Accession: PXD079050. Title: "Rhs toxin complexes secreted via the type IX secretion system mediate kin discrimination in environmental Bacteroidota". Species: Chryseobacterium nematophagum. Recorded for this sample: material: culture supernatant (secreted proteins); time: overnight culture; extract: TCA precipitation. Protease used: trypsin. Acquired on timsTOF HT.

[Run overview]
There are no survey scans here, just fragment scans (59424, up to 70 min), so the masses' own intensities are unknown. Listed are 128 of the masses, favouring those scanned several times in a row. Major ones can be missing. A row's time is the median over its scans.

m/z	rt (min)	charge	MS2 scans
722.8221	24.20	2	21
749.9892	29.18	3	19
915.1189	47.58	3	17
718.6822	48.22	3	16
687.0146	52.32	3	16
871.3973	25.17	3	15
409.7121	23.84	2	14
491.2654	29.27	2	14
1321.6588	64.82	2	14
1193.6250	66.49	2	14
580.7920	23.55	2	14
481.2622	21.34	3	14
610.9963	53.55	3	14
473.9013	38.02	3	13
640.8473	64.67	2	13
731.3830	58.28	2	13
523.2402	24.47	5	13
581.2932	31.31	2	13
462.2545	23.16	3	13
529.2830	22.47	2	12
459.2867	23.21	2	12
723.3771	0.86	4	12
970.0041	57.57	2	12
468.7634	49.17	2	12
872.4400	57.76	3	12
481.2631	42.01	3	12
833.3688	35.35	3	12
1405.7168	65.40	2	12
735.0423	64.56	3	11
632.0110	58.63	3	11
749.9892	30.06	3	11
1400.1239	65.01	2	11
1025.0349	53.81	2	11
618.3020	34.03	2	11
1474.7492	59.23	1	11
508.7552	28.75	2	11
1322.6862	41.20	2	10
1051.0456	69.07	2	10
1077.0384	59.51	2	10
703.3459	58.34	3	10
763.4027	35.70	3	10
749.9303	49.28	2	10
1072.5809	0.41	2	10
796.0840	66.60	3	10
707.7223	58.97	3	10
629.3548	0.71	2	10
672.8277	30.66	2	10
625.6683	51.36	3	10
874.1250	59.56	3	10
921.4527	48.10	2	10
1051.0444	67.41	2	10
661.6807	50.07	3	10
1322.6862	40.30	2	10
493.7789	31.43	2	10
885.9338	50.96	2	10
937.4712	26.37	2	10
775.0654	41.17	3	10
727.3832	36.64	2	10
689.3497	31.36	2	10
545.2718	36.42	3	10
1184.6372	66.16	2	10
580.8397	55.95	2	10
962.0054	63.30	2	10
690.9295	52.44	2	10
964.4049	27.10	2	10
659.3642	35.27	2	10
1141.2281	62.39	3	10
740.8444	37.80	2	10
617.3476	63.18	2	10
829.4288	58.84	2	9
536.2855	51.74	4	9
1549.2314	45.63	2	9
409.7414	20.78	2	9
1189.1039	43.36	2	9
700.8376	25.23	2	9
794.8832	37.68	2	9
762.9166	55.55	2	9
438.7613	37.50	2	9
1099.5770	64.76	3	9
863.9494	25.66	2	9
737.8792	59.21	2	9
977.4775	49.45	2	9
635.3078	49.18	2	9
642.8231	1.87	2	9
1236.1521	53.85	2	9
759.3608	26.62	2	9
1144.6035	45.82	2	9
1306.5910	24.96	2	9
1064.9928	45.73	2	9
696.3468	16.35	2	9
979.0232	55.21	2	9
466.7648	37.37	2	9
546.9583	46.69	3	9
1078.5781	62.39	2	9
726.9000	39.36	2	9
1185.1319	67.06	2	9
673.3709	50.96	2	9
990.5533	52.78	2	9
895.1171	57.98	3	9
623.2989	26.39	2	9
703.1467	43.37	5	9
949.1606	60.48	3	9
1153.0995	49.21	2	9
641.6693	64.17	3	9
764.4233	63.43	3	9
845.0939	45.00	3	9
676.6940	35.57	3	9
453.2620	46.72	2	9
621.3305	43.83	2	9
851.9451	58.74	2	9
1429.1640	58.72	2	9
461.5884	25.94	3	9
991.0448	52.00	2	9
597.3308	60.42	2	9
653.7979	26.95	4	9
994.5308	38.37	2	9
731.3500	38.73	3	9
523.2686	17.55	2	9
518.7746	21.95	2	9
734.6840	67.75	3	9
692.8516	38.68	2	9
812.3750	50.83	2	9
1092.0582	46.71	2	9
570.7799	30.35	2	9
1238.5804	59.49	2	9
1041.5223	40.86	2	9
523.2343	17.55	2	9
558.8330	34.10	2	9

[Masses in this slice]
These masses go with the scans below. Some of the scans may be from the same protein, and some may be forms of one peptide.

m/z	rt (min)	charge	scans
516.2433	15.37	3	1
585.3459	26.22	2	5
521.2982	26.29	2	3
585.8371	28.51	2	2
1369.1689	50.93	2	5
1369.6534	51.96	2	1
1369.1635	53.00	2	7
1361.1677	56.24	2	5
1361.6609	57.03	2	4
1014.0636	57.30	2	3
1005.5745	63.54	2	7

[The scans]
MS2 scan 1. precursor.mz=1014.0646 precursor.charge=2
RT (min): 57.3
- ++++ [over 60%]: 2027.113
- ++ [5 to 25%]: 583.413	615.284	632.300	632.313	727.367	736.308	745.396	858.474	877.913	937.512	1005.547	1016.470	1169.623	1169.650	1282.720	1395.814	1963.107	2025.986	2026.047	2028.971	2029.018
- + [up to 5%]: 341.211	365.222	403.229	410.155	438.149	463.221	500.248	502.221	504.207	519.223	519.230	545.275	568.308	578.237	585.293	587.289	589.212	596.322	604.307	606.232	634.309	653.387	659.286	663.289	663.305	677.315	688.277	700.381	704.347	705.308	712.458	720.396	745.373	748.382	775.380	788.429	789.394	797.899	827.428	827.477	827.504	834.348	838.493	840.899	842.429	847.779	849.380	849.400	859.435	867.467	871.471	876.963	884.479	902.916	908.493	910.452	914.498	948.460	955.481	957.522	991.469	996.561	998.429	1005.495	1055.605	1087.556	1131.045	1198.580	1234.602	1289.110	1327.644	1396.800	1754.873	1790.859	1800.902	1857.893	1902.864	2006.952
Suggested sequence: LSGM[Oxidation]NIIINDLDQ[Deamidated]PLIIK
Estimated probability: 98%
Alternatives: none found
Protein: starch synthase (D1631_15570, A0A3M7LAJ4)
Labelled peaks:
b5: 519.22
b6-CH4SO: 568.31
y5: 583.41
b6-NH3: 615.28
b6: 632.31
y6: 712.46
b7-H2O: 727.37
b7: 745.40
y7: 827.48
b8: 858.47
y15-NH3^2: 876.96
b9-NH3: 955.48
y17^2: 957.52
precursor-NH3^2: 1005.55
y9: 1055.61
b10: 1087.56
y10: 1169.65
y11: 1282.72
y12: 1395.81
precursor: 2027.11

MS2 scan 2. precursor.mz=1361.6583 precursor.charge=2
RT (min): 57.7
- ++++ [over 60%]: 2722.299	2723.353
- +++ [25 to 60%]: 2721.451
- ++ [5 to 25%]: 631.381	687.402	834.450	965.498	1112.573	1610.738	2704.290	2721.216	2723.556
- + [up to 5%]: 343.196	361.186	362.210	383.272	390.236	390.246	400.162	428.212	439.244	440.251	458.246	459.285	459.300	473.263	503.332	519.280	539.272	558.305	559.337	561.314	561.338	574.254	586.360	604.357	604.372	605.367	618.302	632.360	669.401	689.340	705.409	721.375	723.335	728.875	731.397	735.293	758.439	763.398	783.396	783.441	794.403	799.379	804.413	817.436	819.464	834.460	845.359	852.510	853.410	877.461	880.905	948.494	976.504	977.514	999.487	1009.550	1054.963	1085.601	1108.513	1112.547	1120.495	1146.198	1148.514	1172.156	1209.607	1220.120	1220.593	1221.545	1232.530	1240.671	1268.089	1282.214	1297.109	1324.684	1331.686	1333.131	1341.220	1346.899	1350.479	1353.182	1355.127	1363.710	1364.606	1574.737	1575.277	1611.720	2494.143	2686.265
Suggested sequence: unidentified

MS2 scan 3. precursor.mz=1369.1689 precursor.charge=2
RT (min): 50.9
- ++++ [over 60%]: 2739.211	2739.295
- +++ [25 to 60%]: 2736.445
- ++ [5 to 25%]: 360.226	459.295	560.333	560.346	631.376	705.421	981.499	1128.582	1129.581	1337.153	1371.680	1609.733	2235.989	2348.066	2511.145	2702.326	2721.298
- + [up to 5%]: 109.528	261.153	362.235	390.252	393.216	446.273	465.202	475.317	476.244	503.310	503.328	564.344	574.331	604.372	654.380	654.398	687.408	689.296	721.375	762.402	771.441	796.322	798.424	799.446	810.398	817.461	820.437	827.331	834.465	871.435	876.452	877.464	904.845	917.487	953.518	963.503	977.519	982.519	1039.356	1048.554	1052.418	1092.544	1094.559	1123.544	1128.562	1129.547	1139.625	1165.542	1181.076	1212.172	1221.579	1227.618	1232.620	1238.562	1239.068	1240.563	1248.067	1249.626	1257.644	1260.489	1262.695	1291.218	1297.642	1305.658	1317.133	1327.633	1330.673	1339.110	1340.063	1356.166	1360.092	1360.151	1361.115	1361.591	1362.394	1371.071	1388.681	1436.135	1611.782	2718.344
Suggested sequence: ILYITTEM[Oxidation]FPYQEDTNMATVVNK
Estimated probability: 99%
Alternatives: none found
Protein: starch synthase (D1631_15570, A0A3M7LAJ4)
Labelled peaks:
y2: 261.15
y3: 360.23
y4: 459.30
b4: 503.33
y5: 560.35
b5: 604.37
y6: 631.38
b6-H2O: 687.41
b6: 705.42
b7: 834.47
y8: 876.45
b8-H2O: 963.50
y9: 977.52
b8: 981.50
y10: 1092.54
b9: 1128.56
y20-H2O^2: 1165.54
y11: 1221.58
precursor-H2O^2: 1360.15
b11: 1388.68
y14: 1609.73
y20: 2348.07
y21: 2511.15

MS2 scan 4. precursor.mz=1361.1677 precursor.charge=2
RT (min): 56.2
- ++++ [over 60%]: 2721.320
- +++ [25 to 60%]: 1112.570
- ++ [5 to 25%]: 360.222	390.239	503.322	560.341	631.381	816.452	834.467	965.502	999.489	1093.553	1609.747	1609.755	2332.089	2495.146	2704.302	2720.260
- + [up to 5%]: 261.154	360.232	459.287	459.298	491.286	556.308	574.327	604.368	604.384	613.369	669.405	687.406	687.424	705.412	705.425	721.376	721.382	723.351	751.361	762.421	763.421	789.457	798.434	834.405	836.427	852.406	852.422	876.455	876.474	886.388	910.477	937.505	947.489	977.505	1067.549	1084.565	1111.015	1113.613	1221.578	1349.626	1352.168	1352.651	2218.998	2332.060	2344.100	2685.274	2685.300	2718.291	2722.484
Against scan 3, this peptide measures about 16.00 Da lighter. The peaks in common include scan 3's y3, y4, y5, y6, y8, y9, y11 and y14. Shifted by that mass: scan 3's b8 to 965.50, b9 to 1112.57, y20 to 2332.09, y21 to 2495.15.
Suggested sequence: ILYITTEMFPYQEDTNMATVVNK
Estimated probability: 99%
Alternatives: none found
Protein: starch synthase (D1631_15570, A0A3M7LAJ4)
Labelled peaks:
y2: 261.15
y3: 360.22
b3: 390.24
y4: 459.30
internal LYIT: 491.29
b4: 503.32
y5: 560.34
b5: 604.37
y6-H2O: 613.37
y6: 631.38
b6-H2O: 687.41
b6: 705.41
y7: 762.42
b7-H2O: 816.45
b7: 834.47
y8: 876.46
a8: 937.51
b8-H2O: 947.49
b8: 965.50
y9: 977.51
b9: 1112.57
y11: 1221.58
y12: 1349.63
precursor-H2O^2: 1352.17
precursor-NH3^2: 1352.65
y14: 1609.76
y19: 2219.00
y20: 2332.09
b20-H2O: 2344.10
y21: 2495.15
precursor: 2721.32

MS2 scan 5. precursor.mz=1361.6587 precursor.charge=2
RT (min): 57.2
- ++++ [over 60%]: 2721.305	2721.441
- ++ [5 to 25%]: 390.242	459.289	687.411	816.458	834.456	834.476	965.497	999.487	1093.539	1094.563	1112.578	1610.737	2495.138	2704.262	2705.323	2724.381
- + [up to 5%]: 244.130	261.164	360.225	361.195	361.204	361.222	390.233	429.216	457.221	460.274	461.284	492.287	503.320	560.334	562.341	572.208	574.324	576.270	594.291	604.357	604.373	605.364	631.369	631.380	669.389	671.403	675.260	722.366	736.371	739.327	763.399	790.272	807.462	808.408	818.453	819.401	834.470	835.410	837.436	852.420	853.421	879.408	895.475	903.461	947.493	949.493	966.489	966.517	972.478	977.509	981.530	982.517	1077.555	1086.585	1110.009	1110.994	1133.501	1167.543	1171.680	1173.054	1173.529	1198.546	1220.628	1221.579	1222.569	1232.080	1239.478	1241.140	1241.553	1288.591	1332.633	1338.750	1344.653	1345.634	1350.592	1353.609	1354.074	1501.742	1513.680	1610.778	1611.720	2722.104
Compared with scan 4, this peptide measures about 0.98 Da heavier. Recurring here: that scan's b8, b9, y3, y4, y5, y6, y9 and y11. Moved by the same mass: scan 4's y14 to 1610.74.
Suggested sequence: ILYITTEMFPYQ[Deamidated]EDTNMATVVNK
Estimated probability: 80%
Alternatives: ILYITTEMFPYQEDTN[Deamidated]MATVVNK, 5%
Protein: starch synthase (D1631_15570, A0A3M7LAJ4)
Labelled peaks (first sequence):
y2-NH3: 244.13
y3: 360.23
b3: 390.24
y4: 459.29
b4: 503.32
y5: 560.33
b5: 604.37
y6: 631.38
b6-H2O: 687.41
b7-H2O: 816.46
b7: 834.46
y15^2: 879.41
b8-H2O: 947.49
b8: 965.50
y9: 977.51
b9-H2O: 1094.56
b9: 1112.58
y11: 1221.58
y12-H2O: 1332.63
b12: 1501.74
y13: 1513.68
y14: 1610.74

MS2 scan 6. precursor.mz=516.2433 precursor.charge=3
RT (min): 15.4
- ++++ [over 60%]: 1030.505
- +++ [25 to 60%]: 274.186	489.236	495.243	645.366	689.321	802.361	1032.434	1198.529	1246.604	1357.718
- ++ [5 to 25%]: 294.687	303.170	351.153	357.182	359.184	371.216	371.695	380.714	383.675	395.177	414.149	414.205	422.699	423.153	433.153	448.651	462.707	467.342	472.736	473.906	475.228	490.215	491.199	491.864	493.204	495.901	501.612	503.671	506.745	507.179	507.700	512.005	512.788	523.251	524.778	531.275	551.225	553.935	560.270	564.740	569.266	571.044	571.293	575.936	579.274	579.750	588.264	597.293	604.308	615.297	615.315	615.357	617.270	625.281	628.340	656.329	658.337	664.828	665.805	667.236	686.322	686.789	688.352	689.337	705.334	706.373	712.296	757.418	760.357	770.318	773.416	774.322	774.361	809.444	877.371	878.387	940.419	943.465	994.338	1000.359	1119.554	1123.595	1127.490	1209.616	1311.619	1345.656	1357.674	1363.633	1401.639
Suggested sequence: M[Oxidation]ALKM[Oxidation]HNEGNDVR
Estimated probability: 90%
Alternatives: none found
Protein: starch synthase (D1631_15570, A0A3M7LAJ4)
Labelled peaks:
y2: 274.19
y5: 560.27
b10^2: 579.75
y11^2: 664.83
y6: 689.32
y8: 940.42
y10-NH3: 1198.53
y11-NH3: 1311.62

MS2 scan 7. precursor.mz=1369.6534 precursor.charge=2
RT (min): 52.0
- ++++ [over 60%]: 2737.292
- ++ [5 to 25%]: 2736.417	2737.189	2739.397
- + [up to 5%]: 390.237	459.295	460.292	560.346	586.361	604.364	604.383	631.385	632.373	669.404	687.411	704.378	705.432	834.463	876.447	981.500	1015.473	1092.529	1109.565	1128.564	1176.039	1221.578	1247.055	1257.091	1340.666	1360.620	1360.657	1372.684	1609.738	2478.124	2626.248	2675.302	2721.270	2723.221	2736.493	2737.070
Suggested sequence: ILYITTEM[Oxidation]FPYQEDTNMATVVNK picked at isotope +1
Estimated probability: 75%
Alternatives: ILYITTEM[Oxidation]FPYQ[Deamidated]EDTNMATVVNK, 15%
Protein: starch synthase (D1631_15570, A0A3M7LAJ4)
Labelled peaks (first sequence):
b3: 390.24
y4: 459.30
y5: 560.35
b5-H2O: 586.36
b5: 604.36
y6: 631.39
b6-H2O: 687.41
b7: 834.46
y8: 876.45
b8: 981.50
y10: 1092.53
b9: 1128.56
y11: 1221.58
y21-H2O^2: 1247.06
precursor-NH3^2: 1360.66
y14: 1609.74
precursor: 2737.29

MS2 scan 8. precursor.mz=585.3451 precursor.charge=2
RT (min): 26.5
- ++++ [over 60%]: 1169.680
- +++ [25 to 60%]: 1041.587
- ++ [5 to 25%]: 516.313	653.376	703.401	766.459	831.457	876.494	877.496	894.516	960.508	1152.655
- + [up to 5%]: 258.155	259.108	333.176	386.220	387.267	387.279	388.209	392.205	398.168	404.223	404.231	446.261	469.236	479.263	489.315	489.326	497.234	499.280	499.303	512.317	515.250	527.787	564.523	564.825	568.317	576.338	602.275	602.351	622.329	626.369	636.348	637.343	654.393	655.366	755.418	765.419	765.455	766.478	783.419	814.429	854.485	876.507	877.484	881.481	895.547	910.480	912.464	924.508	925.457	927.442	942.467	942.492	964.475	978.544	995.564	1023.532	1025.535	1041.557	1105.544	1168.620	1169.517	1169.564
Suggested sequence: KFQLHEVIR
Estimated probability: 99%
Alternatives: none found
Protein: starch synthase (D1631_15570, A0A3M7LAJ4)
Labelled peaks:
b3-H2O: 386.22
y3: 387.27
b6^2: 392.21
b3: 404.23
internal LHEV: 479.26
y4-NH3: 499.28
b4-H2O: 499.30
y4: 516.31
precursor-H2O^2: 576.34
y5-NH3: 636.35
b5-NH3: 637.34
y5: 653.38
a6: 755.42
b6-H2O: 765.42
y6: 766.46
b6: 783.42
y7-H2O: 876.51
y7-NH3: 877.48
y7: 894.52
b8-NH3: 978.54
b8: 995.56
y8: 1041.59
precursor: 1169.68

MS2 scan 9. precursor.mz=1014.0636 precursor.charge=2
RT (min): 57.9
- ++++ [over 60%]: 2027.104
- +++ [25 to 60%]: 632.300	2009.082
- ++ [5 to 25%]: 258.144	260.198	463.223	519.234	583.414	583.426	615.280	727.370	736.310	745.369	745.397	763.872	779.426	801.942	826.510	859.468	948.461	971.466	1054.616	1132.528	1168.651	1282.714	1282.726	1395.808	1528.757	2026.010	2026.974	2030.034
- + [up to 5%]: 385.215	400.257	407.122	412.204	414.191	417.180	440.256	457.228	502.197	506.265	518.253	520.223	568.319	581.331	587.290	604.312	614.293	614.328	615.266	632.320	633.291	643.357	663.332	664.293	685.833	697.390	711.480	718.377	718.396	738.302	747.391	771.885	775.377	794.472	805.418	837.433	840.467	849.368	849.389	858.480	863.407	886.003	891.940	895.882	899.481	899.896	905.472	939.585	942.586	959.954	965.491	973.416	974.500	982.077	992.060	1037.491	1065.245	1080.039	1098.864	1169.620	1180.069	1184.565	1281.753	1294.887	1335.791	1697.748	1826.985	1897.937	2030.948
Same precursor as scan 1. A modification may sit on another residue here, which would move the fragments between the two sites. Recurring here: scan 1's b6, b7, b8, y5, y11 and y12.
Suggested sequence: LSGM[Oxidation]NIIIN[Deamidated]DLDQPLIIK
Estimated probability: 80%
Alternatives: none found
Protein: starch synthase (D1631_15570, A0A3M7LAJ4), if the peptide is right
Labelled peaks:
b3: 258.14
y2: 260.20
internal IIN[Deamidated]D: 457.23
b5-NH3: 502.20
y5: 583.41
a6: 604.31
b6-H2O: 614.29
b6-NH3: 615.28
b6: 632.30
y6: 711.48
b7-H2O: 727.37
b7: 745.40
b8-CH4SO: 794.47
y7: 826.51
b8-H2O: 840.47
b8: 858.48
y16-NH3^2: 905.47
y8: 939.59
y9: 1054.62
y10: 1169.62
b11-NH3: 1184.57
y11: 1282.73
y12: 1395.81
y16: 1826.99
precursor: 2027.10

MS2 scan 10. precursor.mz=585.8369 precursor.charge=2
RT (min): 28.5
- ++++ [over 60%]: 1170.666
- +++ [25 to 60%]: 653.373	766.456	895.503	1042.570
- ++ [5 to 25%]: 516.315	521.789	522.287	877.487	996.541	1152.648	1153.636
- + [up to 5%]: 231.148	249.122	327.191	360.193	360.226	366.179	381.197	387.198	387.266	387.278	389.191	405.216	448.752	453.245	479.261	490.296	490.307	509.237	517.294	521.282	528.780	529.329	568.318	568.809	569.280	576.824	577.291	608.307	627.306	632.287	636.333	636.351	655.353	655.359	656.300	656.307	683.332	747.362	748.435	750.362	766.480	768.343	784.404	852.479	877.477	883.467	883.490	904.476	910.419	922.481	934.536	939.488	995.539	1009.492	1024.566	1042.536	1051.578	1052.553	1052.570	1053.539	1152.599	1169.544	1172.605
Against scan 8, the neutral mass is about 0.98 Da heavier. Recurring here: that scan's y4, y5 and y6. Shifted by that mass: that scan's b3 to 405.22, b6 to 784.40, b8 to 996.54, y7 to 895.50, y8 to 1042.57.
Suggested sequence: KFQ[Deamidated]LHEVIR
Estimated probability: 99%
Alternatives: none found
Protein: starch synthase (D1631_15570, A0A3M7LAJ4)
Labelled peaks:
y5^2: 327.19
internal HEV: 366.18
b3-H2O: 387.20
b3: 405.22
internal LHEV: 479.26
internal Q[Deamidated]LHE: 509.24
y4: 516.32
y8^2: 521.79
y8^2 M+1: 522.29
precursor-H2O^2: 576.82
y5-NH3: 636.35
y5: 653.37
b5: 655.36
y6: 766.46
b6: 784.40
y7-H2O: 877.49
b7: 883.47
y7: 895.50
b8: 996.54
y8-H2O: 1024.57
y8: 1042.57
precursor: 1170.67

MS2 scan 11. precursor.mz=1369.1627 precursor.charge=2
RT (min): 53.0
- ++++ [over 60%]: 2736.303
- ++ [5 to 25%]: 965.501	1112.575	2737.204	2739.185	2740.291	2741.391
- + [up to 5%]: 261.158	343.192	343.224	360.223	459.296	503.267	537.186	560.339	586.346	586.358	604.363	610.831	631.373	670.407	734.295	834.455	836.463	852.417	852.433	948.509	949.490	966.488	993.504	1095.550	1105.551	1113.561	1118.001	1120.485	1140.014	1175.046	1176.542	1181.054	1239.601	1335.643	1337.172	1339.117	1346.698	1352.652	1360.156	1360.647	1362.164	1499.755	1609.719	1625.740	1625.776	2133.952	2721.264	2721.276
Same precursor as scan 3, but 2 min later. A modification may sit on another residue here, which would move the fragments between the two sites. Shared peaks include scan 3's b5, b7, y2, y3, y4, y5 and y6.
Suggested sequence: ILYITTEMFPYQEDTNM[Oxidation]ATVVNK
Estimated probability: 99%
Alternatives: none found
Protein: starch synthase (D1631_15570, A0A3M7LAJ4)
Labelled peaks:
y2: 261.16
y3-NH3: 343.19
y3: 360.22
y4: 459.30
y5: 560.34
b5-H2O: 586.36
b5: 604.36
y6: 631.37
internal PYQEDT: 734.30
b7: 834.46
b8: 965.50
y9: 993.50
b9: 1112.58
y19^2: 1118.00
precursor-H2O^2: 1360.16
precursor-NH3^2: 1360.65
y14: 1625.74
y18: 2133.95

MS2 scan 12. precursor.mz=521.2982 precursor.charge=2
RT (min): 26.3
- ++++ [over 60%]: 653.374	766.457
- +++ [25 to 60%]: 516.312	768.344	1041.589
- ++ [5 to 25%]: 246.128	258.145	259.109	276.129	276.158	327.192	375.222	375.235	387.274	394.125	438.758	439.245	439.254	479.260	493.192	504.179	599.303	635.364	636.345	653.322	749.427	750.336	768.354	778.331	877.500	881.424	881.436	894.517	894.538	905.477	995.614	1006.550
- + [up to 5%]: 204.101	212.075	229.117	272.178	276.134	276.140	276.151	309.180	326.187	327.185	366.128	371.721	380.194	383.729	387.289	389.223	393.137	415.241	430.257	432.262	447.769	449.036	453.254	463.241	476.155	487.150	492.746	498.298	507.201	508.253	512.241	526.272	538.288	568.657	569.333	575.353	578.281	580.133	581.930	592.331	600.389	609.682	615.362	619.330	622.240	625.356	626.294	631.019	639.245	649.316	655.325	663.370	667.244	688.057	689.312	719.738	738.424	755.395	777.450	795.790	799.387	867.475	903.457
Compared with scan 8, the neutral mass is about 128.09 Da lighter. Shared peaks include that scan's y3, y4, y5, y6 and y7. Moved by the same mass: scan 8's b3 to 276.13 (b2 here), b6 to 655.33 (b5 here), b8 to 867.48 (b7 here).
Suggested sequence: FQLHEVIR
Estimated probability: 99%
Alternatives: none found
Protein: starch synthase (D1631_15570, A0A3M7LAJ4)
Labelled peaks:
internal EV: 229.12
b2-NH3: 259.11
b2: 276.13
y5^2: 327.19
y6-NH3^2: 375.22
internal LHE: 380.19
y6^2: 383.73
y3: 387.27
b3: 389.22
y7-H2O^2: 438.76
y7-NH3^2: 439.25
y7^2: 447.77
internal LHEV: 479.26
y4-H2O: 498.30
internal QLHE: 508.25
y4: 516.31
b4: 526.27
y5-H2O: 635.36
y5-NH3: 636.35
y5: 653.37
b5: 655.33
y6-NH3: 749.43
y6: 766.46
b7: 867.48
y7-NH3: 877.50
y7: 894.52
precursor: 1041.59

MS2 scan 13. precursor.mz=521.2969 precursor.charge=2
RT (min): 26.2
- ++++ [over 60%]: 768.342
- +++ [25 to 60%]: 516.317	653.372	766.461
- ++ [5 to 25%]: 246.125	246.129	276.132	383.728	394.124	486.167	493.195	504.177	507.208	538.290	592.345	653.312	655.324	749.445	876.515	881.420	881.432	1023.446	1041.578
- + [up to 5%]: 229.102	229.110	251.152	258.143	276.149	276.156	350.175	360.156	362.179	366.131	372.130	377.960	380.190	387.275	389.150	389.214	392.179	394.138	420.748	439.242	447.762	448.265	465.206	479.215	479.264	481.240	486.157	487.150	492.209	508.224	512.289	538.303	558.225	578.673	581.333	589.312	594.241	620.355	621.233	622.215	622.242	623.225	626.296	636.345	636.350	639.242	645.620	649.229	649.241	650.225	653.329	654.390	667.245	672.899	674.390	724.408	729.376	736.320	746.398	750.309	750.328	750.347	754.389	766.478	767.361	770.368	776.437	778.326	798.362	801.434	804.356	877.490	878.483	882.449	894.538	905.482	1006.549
Same precursor as scan 12 and at about the same time. Recurring here: scan 12's b3, b5, y3, y4, y5, y6, y6^2 and y7^2.
Suggested sequence: FQLHEVIR
Estimated probability: 99%
Alternatives: none found
Protein: starch synthase (D1631_15570, A0A3M7LAJ4)
Labelled peaks:
b2: 276.13
internal LHE: 380.19
y6^2: 383.73
y3: 387.28
b3: 389.21
y7-NH3^2: 439.24
y7^2: 447.76
internal LHEV: 479.26
precursor-H2O^2: 512.29
y4: 516.32
y5-NH3: 636.35
y5: 653.37
b5: 655.32
y6-NH3: 749.45
b6: 754.39
y6: 766.46
y7-H2O: 876.52
y7-NH3: 877.49
precursor: 1041.58

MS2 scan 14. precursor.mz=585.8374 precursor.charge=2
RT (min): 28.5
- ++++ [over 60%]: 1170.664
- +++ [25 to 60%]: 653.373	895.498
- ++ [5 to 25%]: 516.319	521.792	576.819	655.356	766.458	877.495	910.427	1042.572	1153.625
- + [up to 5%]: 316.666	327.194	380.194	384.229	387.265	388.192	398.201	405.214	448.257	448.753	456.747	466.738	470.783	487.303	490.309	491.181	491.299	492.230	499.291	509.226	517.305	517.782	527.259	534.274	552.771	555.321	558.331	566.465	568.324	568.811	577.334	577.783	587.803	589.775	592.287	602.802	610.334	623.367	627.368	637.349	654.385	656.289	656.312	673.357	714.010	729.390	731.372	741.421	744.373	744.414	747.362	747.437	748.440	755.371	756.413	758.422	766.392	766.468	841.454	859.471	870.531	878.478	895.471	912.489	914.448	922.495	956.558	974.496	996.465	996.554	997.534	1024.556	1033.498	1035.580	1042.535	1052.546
Same precursor as scan 10 and at about the same time. Shared peaks include that scan's b8, y4, y5, y5^2, y6, y7, y8 and y8^2.
Suggested sequence: KFQ[Deamidated]LHEVIR
Estimated probability: 99%
Alternatives: none found
Protein: starch synthase (D1631_15570, A0A3M7LAJ4)
Labelled peaks:
y5^2: 327.19
internal Q[Deamidated]LH: 380.19
y3: 387.27
b3-NH3: 388.19
b3: 405.21
y7^2: 448.26
y4-NH3: 499.29
y4: 516.32
y8^2: 521.79
internal FQ[Deamidated]LH: 527.26
precursor-H2O^2: 576.82
b5-H2O: 637.35
y5: 653.37
b5: 655.36
y6-H2O: 748.44
b6-H2O: 766.39
y6: 766.46
y7-H2O: 877.50
y7-NH3: 878.48
y7: 895.50
b8: 996.55
y8-H2O: 1024.56
y8: 1042.57
precursor: 1170.66

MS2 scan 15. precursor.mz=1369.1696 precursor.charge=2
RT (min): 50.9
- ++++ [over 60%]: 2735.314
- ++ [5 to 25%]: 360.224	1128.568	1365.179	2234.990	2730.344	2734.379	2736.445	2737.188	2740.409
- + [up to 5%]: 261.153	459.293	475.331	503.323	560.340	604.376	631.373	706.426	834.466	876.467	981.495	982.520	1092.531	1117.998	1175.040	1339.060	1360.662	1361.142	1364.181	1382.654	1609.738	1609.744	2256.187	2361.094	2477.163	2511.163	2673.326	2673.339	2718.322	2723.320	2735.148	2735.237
Same precursor as scan 3 and at about the same time. Recurring here: that scan's y3, y4, y5, y6, y8, y10, y14 and y21.
Suggested sequence: ILYITTEM[Oxidation]FPYQEDTNMATVVNK
Estimated probability: 99%
Alternatives: none found
Protein: starch synthase (D1631_15570, A0A3M7LAJ4)
Labelled peaks:
y2: 261.15
y3: 360.22
y4: 459.29
a4: 475.33
b4: 503.32
y5: 560.34
b5: 604.38
y6: 631.37
b7: 834.47
y8: 876.47
b8: 981.50
y10: 1092.53
y19^2: 1118.00
b9: 1128.57
precursor-NH3^2: 1360.66
y14: 1609.74
y19: 2234.99
b20-NH3: 2361.09
b21: 2477.16
y21: 2511.16

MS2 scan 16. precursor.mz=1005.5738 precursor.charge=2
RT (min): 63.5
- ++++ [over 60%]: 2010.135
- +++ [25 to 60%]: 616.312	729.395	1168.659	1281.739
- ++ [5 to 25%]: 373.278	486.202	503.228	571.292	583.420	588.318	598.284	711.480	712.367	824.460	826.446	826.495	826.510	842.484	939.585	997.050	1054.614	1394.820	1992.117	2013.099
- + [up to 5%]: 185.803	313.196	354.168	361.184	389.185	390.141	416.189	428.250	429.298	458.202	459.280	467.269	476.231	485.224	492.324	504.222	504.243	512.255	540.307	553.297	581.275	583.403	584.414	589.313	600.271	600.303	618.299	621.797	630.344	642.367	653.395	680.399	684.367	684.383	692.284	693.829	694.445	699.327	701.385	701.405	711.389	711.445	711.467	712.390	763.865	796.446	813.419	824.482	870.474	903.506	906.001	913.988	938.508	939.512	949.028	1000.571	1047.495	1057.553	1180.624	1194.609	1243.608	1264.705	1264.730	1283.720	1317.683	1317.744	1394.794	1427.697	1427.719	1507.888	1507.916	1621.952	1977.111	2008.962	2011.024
Suggested sequence: LSGMNIIINDLDQPLIIK
Estimated probability: 99%
Alternatives: none found
Protein: starch synthase (D1631_15570, A0A3M7LAJ4)
Labelled peaks:
y3: 373.28
b4: 389.19
internal SGMN: 390.14
b5-H2O: 485.22
b5-NH3: 486.20
b5: 503.23
y5: 583.42
a6: 588.32
b6: 616.31
y6-NH3: 694.45
a7: 701.41
b7-H2O: 711.39
y6: 711.48
b7-NH3: 712.37
b7: 729.40
b8-H2O: 824.46
y7: 826.51
b8: 842.48
b9-H2O: 938.51
b9-H2O M+1: 939.51
y8: 939.59
y17^2: 949.03
precursor-NH3^2: 997.05
y9: 1054.61
y10: 1168.66
y11-NH3: 1264.71
y11: 1281.74
y12: 1394.82
b13: 1427.72
y13: 1507.92
y14: 1621.95
precursor: 2010.14

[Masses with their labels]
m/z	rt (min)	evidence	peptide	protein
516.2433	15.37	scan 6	M[Oxidation]ALKM[Oxidation]HNEGNDVR	starch synthase (A0A3M7LAJ4)
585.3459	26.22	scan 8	KFQLHEVIR	starch synthase (A0A3M7LAJ4)
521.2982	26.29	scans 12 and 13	FQLHEVIR	starch synthase (A0A3M7LAJ4)
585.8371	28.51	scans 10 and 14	KFQ[Deamidated]LHEVIR	starch synthase (A0A3M7LAJ4)
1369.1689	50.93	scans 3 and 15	ILYITTEM[Oxidation]FPYQEDTNMATVVNK	starch synthase (A0A3M7LAJ4)
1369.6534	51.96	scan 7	ILYITTEM[Oxidation]FPYQEDTNMATVVNK picked at isotope +1 (uncertain)	starch synthase (A0A3M7LAJ4)
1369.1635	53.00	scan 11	ILYITTEMFPYQEDTNM[Oxidation]ATVVNK	starch synthase (A0A3M7LAJ4)
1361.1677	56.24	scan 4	ILYITTEMFPYQEDTNMATVVNK	starch synthase (A0A3M7LAJ4)
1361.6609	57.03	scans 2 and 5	ILYITTEMFPYQ[Deamidated]EDTNMATVVNK (site uncertain)	starch synthase (A0A3M7LAJ4)
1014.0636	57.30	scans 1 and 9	LSGM[Oxidation]NIIINDLDQ[Deamidated]PLIIK	starch synthase (A0A3M7LAJ4)
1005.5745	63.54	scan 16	LSGMNIIINDLDQPLIIK	starch synthase (A0A3M7LAJ4)

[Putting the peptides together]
- Scans 1, 3, 4, 5, 6, 7, 8, 10, 11, 12, 13, 14, 15 and 16: 5 peptides of starch synthase (D1631_15570, A0A3M7LAJ4). These scans cover residues 6-41 and 54-80 of its 256 residues. Scan 9 may belong here too.